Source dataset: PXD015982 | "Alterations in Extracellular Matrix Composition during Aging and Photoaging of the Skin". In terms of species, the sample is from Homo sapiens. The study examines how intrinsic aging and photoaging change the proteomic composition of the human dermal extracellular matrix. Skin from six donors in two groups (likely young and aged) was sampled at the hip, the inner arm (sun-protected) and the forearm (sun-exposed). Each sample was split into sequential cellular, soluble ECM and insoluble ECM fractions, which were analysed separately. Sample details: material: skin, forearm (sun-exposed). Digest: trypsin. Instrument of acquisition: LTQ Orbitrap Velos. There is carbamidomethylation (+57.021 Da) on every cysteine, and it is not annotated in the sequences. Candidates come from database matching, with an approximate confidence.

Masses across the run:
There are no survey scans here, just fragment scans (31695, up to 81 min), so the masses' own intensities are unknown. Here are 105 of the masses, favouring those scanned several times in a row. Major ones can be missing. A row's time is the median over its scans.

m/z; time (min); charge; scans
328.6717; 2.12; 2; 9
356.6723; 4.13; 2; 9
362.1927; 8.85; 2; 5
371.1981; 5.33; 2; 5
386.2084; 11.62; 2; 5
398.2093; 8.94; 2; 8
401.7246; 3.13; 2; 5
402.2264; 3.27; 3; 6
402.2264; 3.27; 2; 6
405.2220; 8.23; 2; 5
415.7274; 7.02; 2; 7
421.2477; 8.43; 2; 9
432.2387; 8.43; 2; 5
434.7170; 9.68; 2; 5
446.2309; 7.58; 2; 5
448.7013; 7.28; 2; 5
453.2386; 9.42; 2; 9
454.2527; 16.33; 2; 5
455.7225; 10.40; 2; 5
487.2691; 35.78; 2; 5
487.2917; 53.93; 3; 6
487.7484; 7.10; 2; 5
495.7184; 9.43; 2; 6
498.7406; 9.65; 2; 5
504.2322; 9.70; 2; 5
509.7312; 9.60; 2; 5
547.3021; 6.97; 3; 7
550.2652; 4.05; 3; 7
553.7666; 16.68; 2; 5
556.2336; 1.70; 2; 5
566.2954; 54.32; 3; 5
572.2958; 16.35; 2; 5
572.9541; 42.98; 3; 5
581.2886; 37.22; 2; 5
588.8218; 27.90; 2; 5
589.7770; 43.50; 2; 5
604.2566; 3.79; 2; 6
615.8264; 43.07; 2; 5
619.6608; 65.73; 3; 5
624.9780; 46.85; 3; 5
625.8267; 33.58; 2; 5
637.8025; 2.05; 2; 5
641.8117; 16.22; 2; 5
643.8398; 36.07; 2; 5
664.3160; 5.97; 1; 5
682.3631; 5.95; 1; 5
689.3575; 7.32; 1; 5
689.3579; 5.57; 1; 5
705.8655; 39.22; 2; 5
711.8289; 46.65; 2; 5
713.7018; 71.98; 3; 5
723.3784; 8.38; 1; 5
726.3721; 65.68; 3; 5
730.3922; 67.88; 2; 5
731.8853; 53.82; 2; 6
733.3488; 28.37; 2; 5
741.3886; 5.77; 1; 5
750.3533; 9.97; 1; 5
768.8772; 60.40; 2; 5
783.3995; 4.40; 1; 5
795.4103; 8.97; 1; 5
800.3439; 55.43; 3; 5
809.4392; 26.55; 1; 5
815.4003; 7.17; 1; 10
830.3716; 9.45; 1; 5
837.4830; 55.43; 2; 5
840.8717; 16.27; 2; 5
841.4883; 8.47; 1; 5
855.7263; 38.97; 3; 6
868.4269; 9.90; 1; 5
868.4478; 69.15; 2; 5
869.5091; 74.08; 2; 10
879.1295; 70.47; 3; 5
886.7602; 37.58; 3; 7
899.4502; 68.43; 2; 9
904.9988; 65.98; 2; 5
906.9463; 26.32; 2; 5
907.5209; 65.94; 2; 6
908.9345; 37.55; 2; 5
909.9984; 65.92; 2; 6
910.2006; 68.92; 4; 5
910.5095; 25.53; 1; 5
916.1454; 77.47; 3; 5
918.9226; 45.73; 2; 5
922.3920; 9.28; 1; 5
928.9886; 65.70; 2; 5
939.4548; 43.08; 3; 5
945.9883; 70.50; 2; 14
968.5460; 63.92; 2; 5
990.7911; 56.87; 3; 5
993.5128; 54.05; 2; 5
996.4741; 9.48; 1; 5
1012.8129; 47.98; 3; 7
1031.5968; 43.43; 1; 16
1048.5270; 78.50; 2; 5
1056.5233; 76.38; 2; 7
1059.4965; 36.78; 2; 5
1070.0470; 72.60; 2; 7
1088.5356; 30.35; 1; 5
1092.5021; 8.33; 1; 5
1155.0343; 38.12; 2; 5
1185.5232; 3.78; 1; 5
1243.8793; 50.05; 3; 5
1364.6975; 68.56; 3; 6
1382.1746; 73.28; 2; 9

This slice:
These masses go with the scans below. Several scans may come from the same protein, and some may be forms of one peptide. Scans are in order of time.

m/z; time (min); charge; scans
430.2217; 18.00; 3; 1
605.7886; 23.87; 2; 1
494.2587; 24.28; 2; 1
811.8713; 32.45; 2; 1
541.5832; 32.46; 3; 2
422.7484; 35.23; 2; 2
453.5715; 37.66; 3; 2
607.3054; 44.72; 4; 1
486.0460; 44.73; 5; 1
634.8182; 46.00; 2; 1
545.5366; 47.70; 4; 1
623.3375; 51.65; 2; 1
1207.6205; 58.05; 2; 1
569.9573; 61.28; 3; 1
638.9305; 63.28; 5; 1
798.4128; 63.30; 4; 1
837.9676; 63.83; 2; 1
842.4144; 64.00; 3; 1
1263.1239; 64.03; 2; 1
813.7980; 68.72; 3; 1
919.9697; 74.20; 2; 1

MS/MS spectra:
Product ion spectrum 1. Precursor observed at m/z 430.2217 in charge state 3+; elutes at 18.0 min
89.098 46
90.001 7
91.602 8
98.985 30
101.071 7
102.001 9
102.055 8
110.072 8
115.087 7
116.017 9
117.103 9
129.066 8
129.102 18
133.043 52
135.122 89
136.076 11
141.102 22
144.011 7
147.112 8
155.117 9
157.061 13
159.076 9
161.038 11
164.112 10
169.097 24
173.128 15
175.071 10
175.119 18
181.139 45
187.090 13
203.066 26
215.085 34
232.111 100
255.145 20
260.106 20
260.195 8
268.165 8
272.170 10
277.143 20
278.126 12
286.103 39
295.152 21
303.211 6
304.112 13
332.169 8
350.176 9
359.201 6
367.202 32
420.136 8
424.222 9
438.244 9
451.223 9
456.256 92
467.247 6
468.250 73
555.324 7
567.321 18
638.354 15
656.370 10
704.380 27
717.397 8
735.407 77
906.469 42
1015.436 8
Peak annotations:
mz,ion
181.139,y1+ +R(+6.02)
367.202,y3+ +GE
468.250,y4+ +T
567.321,y5+ +V
638.354,y6+ +A
735.407,y7+ +P
260.106,b2+ +CV
420.136,b3+ +C
164.112,y1-NH3+
350.176,y3-NH3+
451.223,y4-NH3+
717.397,y7-H2O+
359.201,y7-H2O++
133.043,a1+
232.111,a2+
424.222,p-H2O+++
268.165,PAV internal
303.211,K(+6.02)PA internal
102.055,imm(E)
Candidate peptides:
- CVCK(+6.02)PAVTGER(+6.02) (near certain)
Protein: Laminin subunit gamma-2 (LAMC2, Q13753)

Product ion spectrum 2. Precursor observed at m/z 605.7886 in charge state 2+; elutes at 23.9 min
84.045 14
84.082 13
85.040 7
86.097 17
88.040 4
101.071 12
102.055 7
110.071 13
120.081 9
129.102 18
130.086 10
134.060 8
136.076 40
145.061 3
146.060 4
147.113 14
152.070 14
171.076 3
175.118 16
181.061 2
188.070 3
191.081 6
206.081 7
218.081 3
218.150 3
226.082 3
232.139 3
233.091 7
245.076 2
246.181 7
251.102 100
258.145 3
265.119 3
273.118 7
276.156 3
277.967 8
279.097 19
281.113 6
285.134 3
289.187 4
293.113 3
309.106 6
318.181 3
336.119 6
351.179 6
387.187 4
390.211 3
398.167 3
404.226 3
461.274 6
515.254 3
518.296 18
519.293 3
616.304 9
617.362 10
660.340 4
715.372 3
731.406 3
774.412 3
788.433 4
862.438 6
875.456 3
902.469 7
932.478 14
Peak annotations:
mz,ion
147.113,y1+ +K
246.181,y2+ +V
461.274,y4+ +SQ
518.296,y5+ +G
617.362,y6+ +V
731.406,y7+ +N
788.433,y8+ +G
875.456,y9+ +S
932.478,y10+ +G
279.097,b2+ +DY
336.119,b3+ +G
129.102,y1-H2O+
130.086,y1-NH3+
88.040,a1+
251.102,a2+
145.061,GS internal
273.118,GSQ internal
84.045,imm(Q-NH3)
84.082,imm(K-NH3)
101.071,imm(Q)
136.076,imm(Y)
Candidate peptides:
- DYGSGNVGSQVK (near certain)
Protein: Keratin, type I cytoskeletal 25 (KRT25, Q7Z3Z0) (or a close relative)

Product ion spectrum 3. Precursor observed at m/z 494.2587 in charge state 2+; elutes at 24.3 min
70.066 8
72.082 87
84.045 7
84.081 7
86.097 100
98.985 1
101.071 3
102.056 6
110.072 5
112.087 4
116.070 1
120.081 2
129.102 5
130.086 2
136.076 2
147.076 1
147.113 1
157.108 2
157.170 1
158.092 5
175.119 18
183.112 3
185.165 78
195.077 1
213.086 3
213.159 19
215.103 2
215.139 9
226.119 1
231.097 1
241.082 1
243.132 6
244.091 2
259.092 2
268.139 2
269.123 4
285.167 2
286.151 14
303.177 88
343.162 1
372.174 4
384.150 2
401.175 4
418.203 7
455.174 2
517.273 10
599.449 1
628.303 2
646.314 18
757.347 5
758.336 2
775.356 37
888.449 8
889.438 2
Peak annotations:
mz,ion
175.119,y1+ +R
303.177,y2+ +Q
418.203,y3+ +D
517.273,y4+ +V
646.314,y5+ +E
775.356,y6+ +E
888.449,y7+ +L
213.159,b2+ +VL
157.108,y1-H2O+
158.092,y1-NH3+
285.167,y2-H2O+
286.151,y2-NH3+
401.175,y3-NH3+
628.303,y5-H2O+
757.347,y6-H2O+
758.336,y6-NH3+
185.165,a2+
215.103,VD internal
215.139,LE-CO internal
231.097,EE-CO internal
241.082,EE-H2O internal
243.132,LE internal
244.091,DQ internal
259.092,EE internal
343.162,VDQ internal
372.174,LEE internal
72.082,imm(V)
84.045,imm(E-H2O)
86.097,imm(L/I)
101.071,imm(Q)
102.056,imm(E)
112.087,imm(R-NH3)
Candidate peptides:
- VLEEVDQR (near certain)
Protein: Keratin, type I cytoskeletal 25 (KRT25, Q7Z3Z0) (or a close relative)

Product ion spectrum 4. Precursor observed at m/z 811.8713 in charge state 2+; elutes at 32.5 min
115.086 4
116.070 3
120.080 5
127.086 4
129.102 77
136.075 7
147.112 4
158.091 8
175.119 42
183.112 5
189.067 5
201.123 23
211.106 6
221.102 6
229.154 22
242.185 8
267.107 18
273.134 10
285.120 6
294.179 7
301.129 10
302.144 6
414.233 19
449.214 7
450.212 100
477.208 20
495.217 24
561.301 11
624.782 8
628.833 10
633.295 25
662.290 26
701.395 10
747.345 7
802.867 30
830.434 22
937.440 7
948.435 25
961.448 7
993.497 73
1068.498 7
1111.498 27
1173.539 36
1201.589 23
Peak annotations:
mz,ion
175.119,y1+ +R
450.212,y4+ +MGS
662.290,y6+ +PD
633.295,y10++
747.345,y12++ +VE
495.217,b4+
961.448,b7+ +YFR
1173.539,b9+ +PD
158.091,y1-NH3+
302.144,y3-NH3+
948.435,y8-NH3+
1111.498,y9-NH3+
624.782,y10-NH3++
211.106,b2-H2O+
477.208,b4-H2O+
201.123,a2+
802.867,p-H2O++
189.067,MG internal
267.107,EH internal
273.134,HY-CO internal
301.129,HY internal
120.080,imm(F)
136.075,imm(Y)
Candidate peptides:
- EVEHYFRPDMGSR (near certain)
Protein: Collagen alpha-6(VI) chain (COL6A6, A6NMZ7)

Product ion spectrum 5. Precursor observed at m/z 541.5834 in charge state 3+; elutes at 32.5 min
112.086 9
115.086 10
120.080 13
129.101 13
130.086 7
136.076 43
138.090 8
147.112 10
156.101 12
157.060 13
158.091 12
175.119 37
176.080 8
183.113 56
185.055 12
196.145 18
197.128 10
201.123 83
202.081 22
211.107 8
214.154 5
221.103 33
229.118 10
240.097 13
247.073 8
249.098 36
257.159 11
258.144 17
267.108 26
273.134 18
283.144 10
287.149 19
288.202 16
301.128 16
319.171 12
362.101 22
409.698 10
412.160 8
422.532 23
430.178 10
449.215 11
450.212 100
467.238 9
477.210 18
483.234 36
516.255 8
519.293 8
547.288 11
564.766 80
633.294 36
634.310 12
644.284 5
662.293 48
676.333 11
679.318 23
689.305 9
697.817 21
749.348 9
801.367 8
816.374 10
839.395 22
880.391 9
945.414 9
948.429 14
The same neutral mass as scan 4, at another charge and at about the same time. Recurring here: scan 4's y1+, y4+, y6+ and y10++.
Peak annotations:
mz,ion
175.119,y1+ +R
319.171,y3+ +GS
450.212,y4+ +M
662.293,y6+ +PD
409.698,y7++ +R
483.234,y8++ +F
564.766,y9++ +Y
633.294,y10++ +H
422.532,y10+++
697.817,y11++ +E
229.118,b2+ +EV
158.091,y1-NH3+
644.284,y6-H2O+
801.367,y7-NH3+
948.429,y8-NH3+
689.305,y11-NH3++
211.107,b2-H2O+
477.210,b4-H2O+
201.123,a2+
247.073,DM internal
249.098,EH-H2O internal
267.108,EH internal
273.134,HY-CO internal
301.128,HY internal
467.238,YFR internal
516.255,FRPD internal
112.086,imm(R-NH3)
120.080,imm(F)
136.076,imm(Y)
Candidate peptides:
- EVEHYFRPDMGSR (near certain)
Protein: Collagen alpha-6(VI) chain (COL6A6, A6NMZ7)

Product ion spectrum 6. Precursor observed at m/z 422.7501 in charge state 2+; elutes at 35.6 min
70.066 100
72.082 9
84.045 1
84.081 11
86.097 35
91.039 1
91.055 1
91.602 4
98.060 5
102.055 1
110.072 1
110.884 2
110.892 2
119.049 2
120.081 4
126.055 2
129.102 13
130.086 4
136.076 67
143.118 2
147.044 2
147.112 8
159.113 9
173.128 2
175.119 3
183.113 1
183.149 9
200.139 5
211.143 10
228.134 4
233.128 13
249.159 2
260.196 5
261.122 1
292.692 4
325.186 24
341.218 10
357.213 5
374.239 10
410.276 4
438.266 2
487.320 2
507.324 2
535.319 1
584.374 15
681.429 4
Peak annotations:
mz,ion
147.112,y1+ +K
260.196,y2+ +L
374.239,y3+ +N
487.320,y4+ +I
584.374,y5+ +P
292.692,y5++
681.429,y6+ +P
341.218,y6++
261.122,b2+ +YP
129.102,y1-H2O+
130.086,y1-NH3+
357.213,y3-NH3+
233.128,a2+
183.149,PI-CO internal
200.139,IN-CO internal
211.143,PI internal
228.134,IN internal
325.186,PIN internal
438.266,PINL internal
535.319,PPINL internal
70.066,imm(P)
84.081,imm(K-NH3)
86.097,imm(L/I)
136.076,imm(Y)
Candidate peptides:
- YPPINLK (near certain)
Protein: Collagen alpha-6(VI) chain (COL6A6, A6NMZ7)

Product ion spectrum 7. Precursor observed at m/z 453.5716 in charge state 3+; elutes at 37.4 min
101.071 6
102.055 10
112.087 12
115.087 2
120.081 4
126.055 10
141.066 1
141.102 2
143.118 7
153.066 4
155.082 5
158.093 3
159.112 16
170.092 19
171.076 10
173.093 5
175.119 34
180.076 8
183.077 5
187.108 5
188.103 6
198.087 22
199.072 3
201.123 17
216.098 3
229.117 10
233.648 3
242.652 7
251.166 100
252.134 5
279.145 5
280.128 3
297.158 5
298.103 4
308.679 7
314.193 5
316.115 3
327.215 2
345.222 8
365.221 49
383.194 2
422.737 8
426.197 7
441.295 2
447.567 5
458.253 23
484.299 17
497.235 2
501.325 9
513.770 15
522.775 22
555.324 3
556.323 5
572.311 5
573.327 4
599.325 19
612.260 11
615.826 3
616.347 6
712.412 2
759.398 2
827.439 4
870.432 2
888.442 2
Peak annotations: none made
Candidate peptides: unidentified

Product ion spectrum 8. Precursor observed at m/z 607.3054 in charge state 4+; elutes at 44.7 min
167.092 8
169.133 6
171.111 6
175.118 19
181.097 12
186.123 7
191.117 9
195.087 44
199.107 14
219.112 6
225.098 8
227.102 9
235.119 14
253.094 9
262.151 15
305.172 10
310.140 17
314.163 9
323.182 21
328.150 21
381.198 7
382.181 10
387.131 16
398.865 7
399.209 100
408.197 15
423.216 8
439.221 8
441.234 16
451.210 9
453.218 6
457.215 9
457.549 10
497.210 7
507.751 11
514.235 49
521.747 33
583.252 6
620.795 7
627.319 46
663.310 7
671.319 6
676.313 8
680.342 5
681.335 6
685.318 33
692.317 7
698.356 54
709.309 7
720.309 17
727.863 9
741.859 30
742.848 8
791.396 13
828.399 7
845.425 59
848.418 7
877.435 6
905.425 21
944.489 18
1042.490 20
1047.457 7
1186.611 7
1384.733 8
Peak annotations:
mz,ion
175.118,y1+ +R
262.151,y2+ +S
399.209,y3+ +H
514.235,y4+ +D
627.319,y5+ +L
314.163,y5++
698.356,y6+ +A
845.425,y7+ +F
423.216,y7++
944.489,y8+ +V
1186.611,y10+ +EL
195.087,b2+ +HG
323.182,b3+ +K
709.309,b6+ +PEC
905.425,b8+ +PV
453.218,b8++
1042.490,b9+ +H
521.747,b9++
620.795,b11++ +PT
685.318,b12++ +E
457.215,b12+++
741.859,b13++ +L
791.396,b14++ +V
381.198,y3-H2O+
382.181,y3-NH3+
497.210,y4-NH3+
680.342,y6-H2O+
681.335,y6-NH3+
828.399,y7-NH3+
305.172,b3-H2O+
676.313,b12-H2O++
167.092,a2+
877.435,a8+
171.111,PT-CO internal
181.097,PT-H2O internal
186.123,GK internal
191.117,FA-CO internal
199.107,PT internal
219.112,FA internal
225.098,HS internal
227.102,PE internal
235.119,HP internal
253.094,DH internal
310.140,PTE-H2O internal
328.150,PTE internal
387.131,PEC internal
441.234,PTEL internal
583.252,PECPV internal
720.309,PECPVH internal
457.549,b12+++ iso1
Candidate peptides:
- HGKPECPVHPTELVFALDHSR (near certain)
Protein: Collagen alpha-6(VI) chain (COL6A6, A6NMZ7)

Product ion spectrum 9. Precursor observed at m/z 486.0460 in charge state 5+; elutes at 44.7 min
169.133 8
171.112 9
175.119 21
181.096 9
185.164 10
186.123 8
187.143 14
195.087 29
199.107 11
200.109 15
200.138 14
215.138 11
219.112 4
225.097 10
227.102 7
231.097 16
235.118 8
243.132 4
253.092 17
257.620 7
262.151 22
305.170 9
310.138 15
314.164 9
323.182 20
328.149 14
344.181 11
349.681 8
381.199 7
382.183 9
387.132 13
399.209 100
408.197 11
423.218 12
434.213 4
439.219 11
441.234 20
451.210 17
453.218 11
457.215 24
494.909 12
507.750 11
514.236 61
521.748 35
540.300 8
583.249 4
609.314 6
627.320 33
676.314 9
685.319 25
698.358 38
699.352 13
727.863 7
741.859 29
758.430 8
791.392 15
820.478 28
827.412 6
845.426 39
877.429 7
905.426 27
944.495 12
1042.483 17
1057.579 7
Same neutral mass as scan 8, in a different charge state and at about the same time. Shared peaks include scan 8's y3+, y4+, y5+, y5++, y6+, y7+, y7++ and y8+.
Peak annotations:
mz,ion
175.119,y1+ +R
262.151,y2+ +S
399.209,y3+ +H
200.109,y3++
514.236,y4+ +D
257.620,y4++
627.320,y5+ +L
314.164,y5++
698.358,y6+ +A
349.681,y6++
845.426,y7+ +F
423.218,y7++
944.495,y8+ +V
1057.579,y9+ +L
195.087,b2+ +HG
323.182,b3+ +K
905.426,b8+
453.218,b8++
1042.483,b9+ +H
521.748,b9++
685.319,b12++ +PTE
457.215,b12+++
741.859,b13++ +L
494.909,b13+++
791.392,b14++ +V
381.199,y3-H2O+
382.183,y3-NH3+
609.314,y5-H2O+
827.412,y7-H2O+
305.170,b3-H2O+
676.314,b12-H2O++
877.429,a8+
171.112,PT-CO internal
181.096,PT-H2O internal
186.123,GK internal
199.107,PT internal
215.138,EL-CO internal
219.112,FA internal
225.097,HS internal
227.102,PE internal
231.097,TE internal
235.118,HP internal
243.132,EL internal
253.092,DH internal
310.138,PTE-H2O internal
328.149,PTE internal
344.181,TEL internal
387.132,PEC internal
441.234,PTEL internal
540.300,PTELV internal
Candidate peptides:
- HGKPECPVHPTELVFALDHSR (near certain)
Protein: Collagen alpha-6(VI) chain (COL6A6, A6NMZ7)

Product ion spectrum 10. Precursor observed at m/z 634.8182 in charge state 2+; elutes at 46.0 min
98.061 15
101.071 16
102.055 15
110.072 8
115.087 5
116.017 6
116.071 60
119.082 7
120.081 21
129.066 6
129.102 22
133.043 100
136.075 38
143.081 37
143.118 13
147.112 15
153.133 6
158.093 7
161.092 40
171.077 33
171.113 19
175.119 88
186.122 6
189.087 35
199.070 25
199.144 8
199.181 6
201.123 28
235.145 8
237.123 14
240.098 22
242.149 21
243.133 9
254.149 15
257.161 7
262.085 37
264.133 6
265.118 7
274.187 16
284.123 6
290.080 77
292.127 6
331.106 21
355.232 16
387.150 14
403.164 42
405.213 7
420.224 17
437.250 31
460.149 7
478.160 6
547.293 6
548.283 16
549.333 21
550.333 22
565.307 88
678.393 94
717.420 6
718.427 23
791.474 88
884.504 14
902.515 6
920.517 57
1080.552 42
Peak annotations:
mz,ion
175.119,y1+ +R
274.187,y2+ +V
437.250,y3+ +Y
565.307,y4+ +Q
678.393,y5+ +I
791.474,y6+ +L
920.517,y7+ +E
1080.552,y8+ +C
189.087,b2+ +ST
478.160,b4+ +CE
158.093,y1-NH3+
257.161,y2-NH3+
420.224,y3-NH3+
548.283,y4-NH3+
902.515,y7-H2O+
171.077,b2-H2O+
331.106,b3-H2O+
460.149,b4-H2O+
161.092,a2+
242.149,IQ internal
243.133,EL internal
262.085,TC internal
264.133,QY-CO internal
290.080,CE internal
292.127,QY internal
355.232,LIQ internal
403.164,CEL internal
405.213,IQY internal
101.071,imm(Q)
102.055,imm(E)
133.043,imm(C(cam))
136.075,imm(Y)
Candidate peptides:
- STCELIQYVR (near certain)
Protein: Collagen alpha-6(VI) chain (COL6A6, A6NMZ7)

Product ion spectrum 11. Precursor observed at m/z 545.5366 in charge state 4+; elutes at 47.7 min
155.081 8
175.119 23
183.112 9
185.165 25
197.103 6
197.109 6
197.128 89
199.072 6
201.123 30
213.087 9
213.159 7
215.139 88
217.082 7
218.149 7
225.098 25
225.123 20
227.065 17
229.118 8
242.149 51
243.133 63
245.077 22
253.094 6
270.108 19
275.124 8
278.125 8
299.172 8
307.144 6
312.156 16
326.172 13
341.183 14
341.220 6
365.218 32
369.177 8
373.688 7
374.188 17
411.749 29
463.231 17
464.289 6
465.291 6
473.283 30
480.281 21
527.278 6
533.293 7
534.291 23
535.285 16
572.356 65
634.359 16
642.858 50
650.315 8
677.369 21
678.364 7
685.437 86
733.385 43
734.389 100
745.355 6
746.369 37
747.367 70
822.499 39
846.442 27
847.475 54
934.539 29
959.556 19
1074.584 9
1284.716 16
Peak annotations:
mz,ion
175.119,y1+ +R
473.283,y4+ +QLG
572.356,y5+ +V
685.437,y6+ +L
822.499,y7+ +H
411.749,y7++
959.556,y8+ +H
480.281,y8++
1074.584,y9+ +D
1284.716,y11+ +PL
642.858,y11++
527.278,y14+++ +ASH
243.133,b2+ +EL
634.359,y11-NH3++
225.123,b2-H2O+
215.139,a2+
299.172,QLG internal
326.172,PLD internal
341.220,LVQ internal
463.231,HPLD internal
Candidate peptides:
- ELEDLASHPLDHHLVQLGR (near certain)
Protein: Collagen alpha-6(VI) chain (COL6A6, A6NMZ7)

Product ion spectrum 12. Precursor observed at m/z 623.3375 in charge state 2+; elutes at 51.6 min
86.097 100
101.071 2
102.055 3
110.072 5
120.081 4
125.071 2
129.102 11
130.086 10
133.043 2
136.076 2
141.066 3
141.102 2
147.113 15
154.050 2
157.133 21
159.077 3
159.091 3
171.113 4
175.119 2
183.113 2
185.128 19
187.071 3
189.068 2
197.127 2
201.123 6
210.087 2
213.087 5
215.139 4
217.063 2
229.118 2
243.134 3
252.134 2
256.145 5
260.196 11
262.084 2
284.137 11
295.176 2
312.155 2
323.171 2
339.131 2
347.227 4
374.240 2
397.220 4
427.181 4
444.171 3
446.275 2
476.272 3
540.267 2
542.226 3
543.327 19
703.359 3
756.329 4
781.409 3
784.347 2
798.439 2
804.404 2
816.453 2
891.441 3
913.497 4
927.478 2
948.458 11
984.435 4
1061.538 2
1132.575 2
Peak annotations:
mz,ion
147.113,y1+ +K
260.196,y2+ +L
446.275,y3+ +W
543.327,y4+ +P
703.359,y5+ +C
804.404,y6+ +T
891.441,y7+ +S
948.458,y8+ +G
1061.538,y9+ +I
1132.575,y10+ +A
185.128,b2+ +LA
129.102,y1-H2O+
130.086,y1-NH3+
157.133,a2+
171.113,IG internal
256.145,PW-CO internal
262.084,TC internal
284.137,PW internal
397.220,PWL internal
444.171,CPW internal
86.097,imm(L/I)
133.043,imm(C(cam))
159.091,imm(W)
Candidate peptides:
- LAIGSTCPWLK (near certain)
Protein: Protein AMBP (AMBP, P02760)

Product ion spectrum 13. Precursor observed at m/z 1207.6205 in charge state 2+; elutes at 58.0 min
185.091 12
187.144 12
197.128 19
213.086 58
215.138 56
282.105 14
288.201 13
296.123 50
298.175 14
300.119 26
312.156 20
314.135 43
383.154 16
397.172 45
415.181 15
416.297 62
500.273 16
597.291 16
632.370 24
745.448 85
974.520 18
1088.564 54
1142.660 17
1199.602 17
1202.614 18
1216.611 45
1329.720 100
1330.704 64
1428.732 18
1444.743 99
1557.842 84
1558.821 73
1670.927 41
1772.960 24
Peak annotations:
mz,ion
416.297,y3+ +LRK
632.370,y5+ +SE
745.448,y6+ +I
974.520,y8+ +ND
1088.564,y9+ +N
1216.611,y10+ +Q
1329.720,y11+ +L
1444.743,y12+ +D
1557.842,y13+ +L
1670.927,y14+ +L
1199.602,y10-NH3+
312.156,b3-H2O+
215.138,a2+
185.091,SP internal
213.086,PD internal
282.105,SPD-H2O internal
296.123,PDT-H2O internal
298.175,ISP internal
300.119,SPD internal
314.135,PDT internal
415.181,PDTT internal
Candidate peptides:
- EISPDTTLLDLQNNDISELRK (near certain)
Protein: Biglycan (BGN, P21810)

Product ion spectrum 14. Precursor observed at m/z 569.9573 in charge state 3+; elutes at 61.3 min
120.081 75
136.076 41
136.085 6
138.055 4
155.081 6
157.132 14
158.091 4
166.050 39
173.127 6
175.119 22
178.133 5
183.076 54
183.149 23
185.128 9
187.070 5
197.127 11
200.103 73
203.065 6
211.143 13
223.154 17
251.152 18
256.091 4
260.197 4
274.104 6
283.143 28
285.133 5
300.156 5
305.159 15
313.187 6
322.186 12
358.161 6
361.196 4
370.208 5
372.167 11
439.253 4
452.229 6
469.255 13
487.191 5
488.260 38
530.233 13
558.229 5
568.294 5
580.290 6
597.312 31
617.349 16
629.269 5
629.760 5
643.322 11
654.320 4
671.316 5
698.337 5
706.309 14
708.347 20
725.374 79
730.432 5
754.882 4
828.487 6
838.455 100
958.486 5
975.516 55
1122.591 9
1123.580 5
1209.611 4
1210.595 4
Peak annotations:
mz,ion
175.119,y1+ +R
322.186,y2+ +F
469.255,y3+ +F
597.312,y4+ +Q
725.374,y5+ +Q
838.455,y6+ +L
975.516,y7+ +H
488.260,y7++
1122.591,y8+ +F
1209.611,y9+ +S
698.337,y11++ +AD
754.882,y12++ +L
200.103,b2+ +AQ
313.187,b3+ +L
158.091,y1-NH3+
305.159,y2-NH3+
452.229,y3-NH3+
580.290,y4-NH3+
708.347,y5-NH3+
958.486,y7-NH3+
183.076,b2-NH3+
157.132,LA-CO internal
185.128,LA internal
187.070,AD internal
203.065,DS internal
223.154,HL-CO internal
251.152,HL internal
256.091,ADS-H2O internal
274.104,ADS internal
285.133,FH internal
300.156,LAD internal
370.208,LQQ internal
372.167,SFH internal
487.191,DSFH internal
120.081,imm(F)
Candidate peptides:
- AQLADSFHLQQFFR (near certain)
Protein: Spectrin alpha chain, non-erythrocytic 1 (SPTAN1, Q13813)

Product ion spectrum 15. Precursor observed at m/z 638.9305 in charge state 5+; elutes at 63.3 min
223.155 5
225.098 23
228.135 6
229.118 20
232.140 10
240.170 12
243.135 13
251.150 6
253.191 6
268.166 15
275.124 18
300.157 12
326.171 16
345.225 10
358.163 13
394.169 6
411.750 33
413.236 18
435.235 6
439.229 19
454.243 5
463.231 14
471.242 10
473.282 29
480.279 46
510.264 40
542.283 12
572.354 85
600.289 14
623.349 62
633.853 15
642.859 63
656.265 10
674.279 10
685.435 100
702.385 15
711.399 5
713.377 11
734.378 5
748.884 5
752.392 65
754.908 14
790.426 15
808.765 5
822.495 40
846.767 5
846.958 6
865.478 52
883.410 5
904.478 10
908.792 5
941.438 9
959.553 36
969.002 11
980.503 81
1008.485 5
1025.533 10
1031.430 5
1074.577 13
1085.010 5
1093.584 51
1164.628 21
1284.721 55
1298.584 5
Compared with scan 11, the neutral mass is about 1011.50 Da heavier. Shared peaks include that scan's y6+, y7+, y7++, y8+, y8++, y9+, y11+ and y11++.
Peak annotations:
mz,ion
232.140,y2+ +GR
345.225,y3+ +L
473.282,y4+ +Q
572.354,y5+ +V
685.435,y6+ +L
822.495,y7+ +H
411.750,y7++
959.553,y8+ +H
480.279,y8++
1074.577,y9+ +D
1284.721,y11+ +PL
642.859,y11++
711.399,y12++ +H
754.908,y13++ +S
790.426,y14++ +A
846.958,y15++ +L
904.478,y16++ +D
969.002,y17++ +E
1025.533,y18++ +L
633.853,y11-H2O++
702.385,y12-H2O++
223.155,HL-CO internal
225.098,SH internal
228.135,VQ internal
229.118,DL internal
243.135,EL internal
251.150,HL internal
268.166,LGP internal
275.124,HH internal
300.157,DLA internal
326.171,PLD internal
358.163,LED internal
435.235,SHPL internal
454.243,GPIW internal
463.231,HPLD internal
471.242,LEDL internal
600.289,PLDHH internal
713.377,PLDHHL internal
Candidate peptides:
- SLGPIWDDKELEDLASHPLDHHLVQLGR (near certain)
Protein: Collagen alpha-6(VI) chain (COL6A6, A6NMZ7)

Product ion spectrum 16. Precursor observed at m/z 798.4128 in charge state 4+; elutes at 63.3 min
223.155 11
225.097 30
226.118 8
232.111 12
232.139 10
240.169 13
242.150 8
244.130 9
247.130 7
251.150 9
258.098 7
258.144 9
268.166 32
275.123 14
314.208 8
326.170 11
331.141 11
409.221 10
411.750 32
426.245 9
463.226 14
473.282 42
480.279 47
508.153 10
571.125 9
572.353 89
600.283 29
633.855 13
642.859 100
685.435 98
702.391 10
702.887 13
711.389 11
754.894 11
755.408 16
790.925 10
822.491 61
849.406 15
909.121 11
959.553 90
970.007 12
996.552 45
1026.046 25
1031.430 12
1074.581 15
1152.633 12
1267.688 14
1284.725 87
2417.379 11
The same neutral mass as scan 15, at another charge and at about the same time. The peaks in common include scan 15's y7+, y7++, y8+, y8++, y9+, y11+, y11++ and y12++.
Peak annotations:
mz,ion
232.139,y2+ +GR
473.282,y4+ +QL
572.353,y5+ +V
685.435,y6+ +L
822.491,y7+ +H
411.750,y7++
959.553,y8+ +H
480.279,y8++
1074.581,y9+ +D
1284.725,y11+ +PL
642.859,y11++
711.389,y12++ +H
258.144,b3+ +SLG
1267.688,y11-NH3+
633.855,y11-H2O++
702.391,y12-H2O++
223.155,HL-CO internal
225.097,SH internal
242.150,QL internal
244.130,DK internal
247.130,HH-CO internal
251.150,HL internal
268.166,LGP internal
275.123,HH internal
326.170,PLD internal
409.221,LASH internal
463.226,HPLD internal
600.283,PLDHH internal
702.887,y12-H2O++ iso1
Candidate peptides:
- SLGPIWDDKELEDLASHPLDHHLVQLGR (very likely)
Protein: Collagen alpha-6(VI) chain (COL6A6, A6NMZ7)

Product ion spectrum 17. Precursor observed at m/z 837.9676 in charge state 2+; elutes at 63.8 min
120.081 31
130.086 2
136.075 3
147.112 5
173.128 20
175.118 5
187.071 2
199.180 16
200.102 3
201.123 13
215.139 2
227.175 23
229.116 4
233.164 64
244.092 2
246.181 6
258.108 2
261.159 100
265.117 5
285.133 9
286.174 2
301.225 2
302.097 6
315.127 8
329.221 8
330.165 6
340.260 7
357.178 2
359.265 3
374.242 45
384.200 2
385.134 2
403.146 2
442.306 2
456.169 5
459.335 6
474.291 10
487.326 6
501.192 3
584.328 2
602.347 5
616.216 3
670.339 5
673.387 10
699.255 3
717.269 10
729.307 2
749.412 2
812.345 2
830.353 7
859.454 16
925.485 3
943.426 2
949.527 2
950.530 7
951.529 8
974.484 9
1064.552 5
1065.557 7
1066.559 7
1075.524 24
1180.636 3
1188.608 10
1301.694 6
Peak annotations:
mz,ion
147.112,y1+ +K
246.181,y2+ +V
359.265,y3+ +I
474.291,y4+ +D
602.347,y5+ +Q
673.387,y6+ +A
859.454,y8+ +GE
974.484,y9+ +D
1075.524,y10+ +T
1188.608,y11+ +I
1301.694,y12+ +L
261.159,b2+ +FL
374.242,b3+ +I
487.326,b4+ +L
130.086,y1-NH3+
233.164,a2+
459.335,a4+
187.071,GE internal
199.180,LI-CO internal
200.102,AQ internal
201.123,DI-CO internal
215.139,IT internal
227.175,LI internal
229.116,DI internal
244.092,QD internal
258.108,GEA internal
302.097,DGE internal
315.127,AQD internal
330.165,ITD internal
340.260,LIL internal
357.178,QDI internal
403.146,TDGE internal
120.081,imm(F)
Candidate peptides:
- FLILITDGEAQDIVK (near certain)
Protein: Collagen alpha-6(VI) chain (COL6A6, A6NMZ7)

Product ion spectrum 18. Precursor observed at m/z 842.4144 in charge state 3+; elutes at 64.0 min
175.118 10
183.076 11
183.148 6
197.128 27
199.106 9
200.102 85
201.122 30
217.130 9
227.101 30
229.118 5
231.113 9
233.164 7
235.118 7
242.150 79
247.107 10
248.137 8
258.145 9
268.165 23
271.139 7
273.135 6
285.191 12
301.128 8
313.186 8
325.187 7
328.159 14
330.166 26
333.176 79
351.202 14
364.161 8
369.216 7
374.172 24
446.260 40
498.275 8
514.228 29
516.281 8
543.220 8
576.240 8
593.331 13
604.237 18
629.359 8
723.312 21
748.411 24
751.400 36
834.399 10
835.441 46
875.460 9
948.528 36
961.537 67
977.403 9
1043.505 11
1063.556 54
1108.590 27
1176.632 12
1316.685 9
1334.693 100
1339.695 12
Peak annotations:
mz,ion
333.176,y3+ +GEK
446.260,y4+ +I
593.331,y5+ +F
751.400,y7+ +GT
961.537,y9+ +PL
1108.590,y10+ +F
1334.693,y12+ +PE
242.150,b3+ +IGA
313.186,b4+ +A
258.145,y2-H2O+
1316.685,y12-H2O+
285.191,a4+
200.102,GAA internal
268.165,PLG internal
271.139,AAQ internal
328.159,GAAQ internal
364.161,HPE internal
374.172,PEF internal
516.281,PLGTF internal
Candidate peptides:
- IGAAQFSDTYHPEFPLGTFIGEK (very likely)
Protein: Collagen alpha-6(VI) chain (COL6A6, A6NMZ7)

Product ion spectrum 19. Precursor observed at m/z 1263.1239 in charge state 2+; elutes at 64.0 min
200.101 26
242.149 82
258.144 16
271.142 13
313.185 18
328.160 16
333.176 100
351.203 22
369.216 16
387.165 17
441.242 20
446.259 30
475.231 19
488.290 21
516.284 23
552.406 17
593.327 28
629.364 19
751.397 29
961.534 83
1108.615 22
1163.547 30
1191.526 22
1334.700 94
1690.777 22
Same neutral mass as scan 18, in a different charge state and at about the same time. The peaks in common include that scan's b4+, y3+, y4+, y5+, y7+, y9+, y10+ and y12+.
Peak annotations:
mz,ion
333.176,y3+ +GEK
446.259,y4+ +I
593.327,y5+ +F
751.397,y7+ +GT
961.534,y9+ +PL
1108.615,y10+ +F
1334.700,y12+ +PE
242.149,b3+ +IGA
313.185,b4+ +A
441.242,b5+ +Q
1191.526,b11+
258.144,y2-H2O+
1163.547,a11+
200.101,AQ internal
328.160,GAAQ internal
629.364,PLGTFI internal
Candidate peptides:
- IGAAQFSDTYHPEFPLGTFIGEK (very likely)
Protein: Collagen alpha-6(VI) chain (COL6A6, A6NMZ7)

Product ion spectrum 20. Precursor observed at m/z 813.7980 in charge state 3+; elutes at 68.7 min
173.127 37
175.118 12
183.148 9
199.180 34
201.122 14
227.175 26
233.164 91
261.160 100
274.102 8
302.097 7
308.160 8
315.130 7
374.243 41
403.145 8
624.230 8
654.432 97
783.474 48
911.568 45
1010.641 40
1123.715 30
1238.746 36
Relative to scan 17, this peptide measures about 764.45 Da heavier. Recurring here: that scan's b2+ and b3+. Shifted by that mass: scan 17's y1+ to 911.568 (y8+ here), y2+ to 1010.641 (y9+ here), y3+ to 1123.715 (y10+ here), y4+ to 1238.746 (y11+ here).
Peak annotations:
mz,ion
175.118,y1+ +R
654.432,y6+
783.474,y7+ +E
911.568,y8+ +K
1010.641,y9+ +V
1123.715,y10+ +I
1238.746,y11+ +D
261.160,b2+ +FL
374.243,b3+ +I
233.164,a2+
199.180,LI-CO internal
227.175,LI internal
274.102,TDG internal
302.097,DGE internal
315.130,AQD internal
403.145,TDGE internal
Candidate peptides:
- FLILITDGEAQDIVKEPAVVLR (very likely)
Protein: Collagen alpha-6(VI) chain (COL6A6, A6NMZ7)

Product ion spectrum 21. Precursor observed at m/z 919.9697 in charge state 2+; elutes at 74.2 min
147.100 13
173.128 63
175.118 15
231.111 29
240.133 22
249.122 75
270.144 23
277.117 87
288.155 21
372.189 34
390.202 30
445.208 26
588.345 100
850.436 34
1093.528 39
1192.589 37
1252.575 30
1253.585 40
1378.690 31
Peak annotations:
mz,ion
175.118,y1+ +R
588.345,y5+
850.436,y7+ +FD
1093.528,y9+ +QD
1192.589,y10+ +V
1378.690,y12+ +SV
277.117,b2+ +EF
390.202,b3+ +L
372.189,b3-H2O+
249.122,a2+
Candidate peptides:
- EFLASVVQDFDVSLNR (near certain)
Protein: Collagen alpha-6(VI) chain (COL6A6, A6NMZ7)

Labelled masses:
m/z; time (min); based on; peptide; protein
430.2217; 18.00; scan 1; CVCK(+6.02)PAVTGER(+6.02); LAMC2
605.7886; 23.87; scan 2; DYGSGNVGSQVK; KRT25 (or a close relative)
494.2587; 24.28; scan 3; VLEEVDQR; KRT25 (or a close relative)
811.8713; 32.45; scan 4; EVEHYFRPDMGSR; COL6A6
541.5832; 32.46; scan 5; EVEHYFRPDMGSR; COL6A6
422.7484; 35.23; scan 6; YPPINLK; COL6A6
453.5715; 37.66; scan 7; no label; -
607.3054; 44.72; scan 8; HGKPECPVHPTELVFALDHSR; COL6A6
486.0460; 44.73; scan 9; HGKPECPVHPTELVFALDHSR; COL6A6
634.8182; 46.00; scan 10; STCELIQYVR; COL6A6
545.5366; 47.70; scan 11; ELEDLASHPLDHHLVQLGR; COL6A6
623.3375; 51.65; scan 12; LAIGSTCPWLK; AMBP
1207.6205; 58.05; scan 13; EISPDTTLLDLQNNDISELRK; BGN
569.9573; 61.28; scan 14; AQLADSFHLQQFFR; SPTAN1
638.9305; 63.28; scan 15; SLGPIWDDKELEDLASHPLDHHLVQLGR; COL6A6
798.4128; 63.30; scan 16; SLGPIWDDKELEDLASHPLDHHLVQLGR; COL6A6
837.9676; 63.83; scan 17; FLILITDGEAQDIVK; COL6A6
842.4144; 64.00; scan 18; IGAAQFSDTYHPEFPLGTFIGEK; COL6A6
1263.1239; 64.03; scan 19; IGAAQFSDTYHPEFPLGTFIGEK; COL6A6
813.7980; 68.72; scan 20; FLILITDGEAQDIVKEPAVVLR; COL6A6
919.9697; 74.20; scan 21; EFLASVVQDFDVSLNR; COL6A6

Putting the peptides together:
- Scans 2 and 3: 2 peptides of Keratin, type I cytoskeletal 25 (KRT25, Q7Z3Z0). These scans cover residues 403-414 and 425-432 of its 450 residues.
- Scans 4, 5, 6, 8, 9, 10, 11, 15, 16, 17, 18, 19, 20 and 21: 10 peptides of Collagen alpha-6(VI) chain (COL6A6, A6NMZ7). These scans cover residues 725-746, 1021-1036, 1039-1061, 1085-1097, 1730-1739, 1746-1766, 2119-2146 and 2173-2179 of its 2263 residues.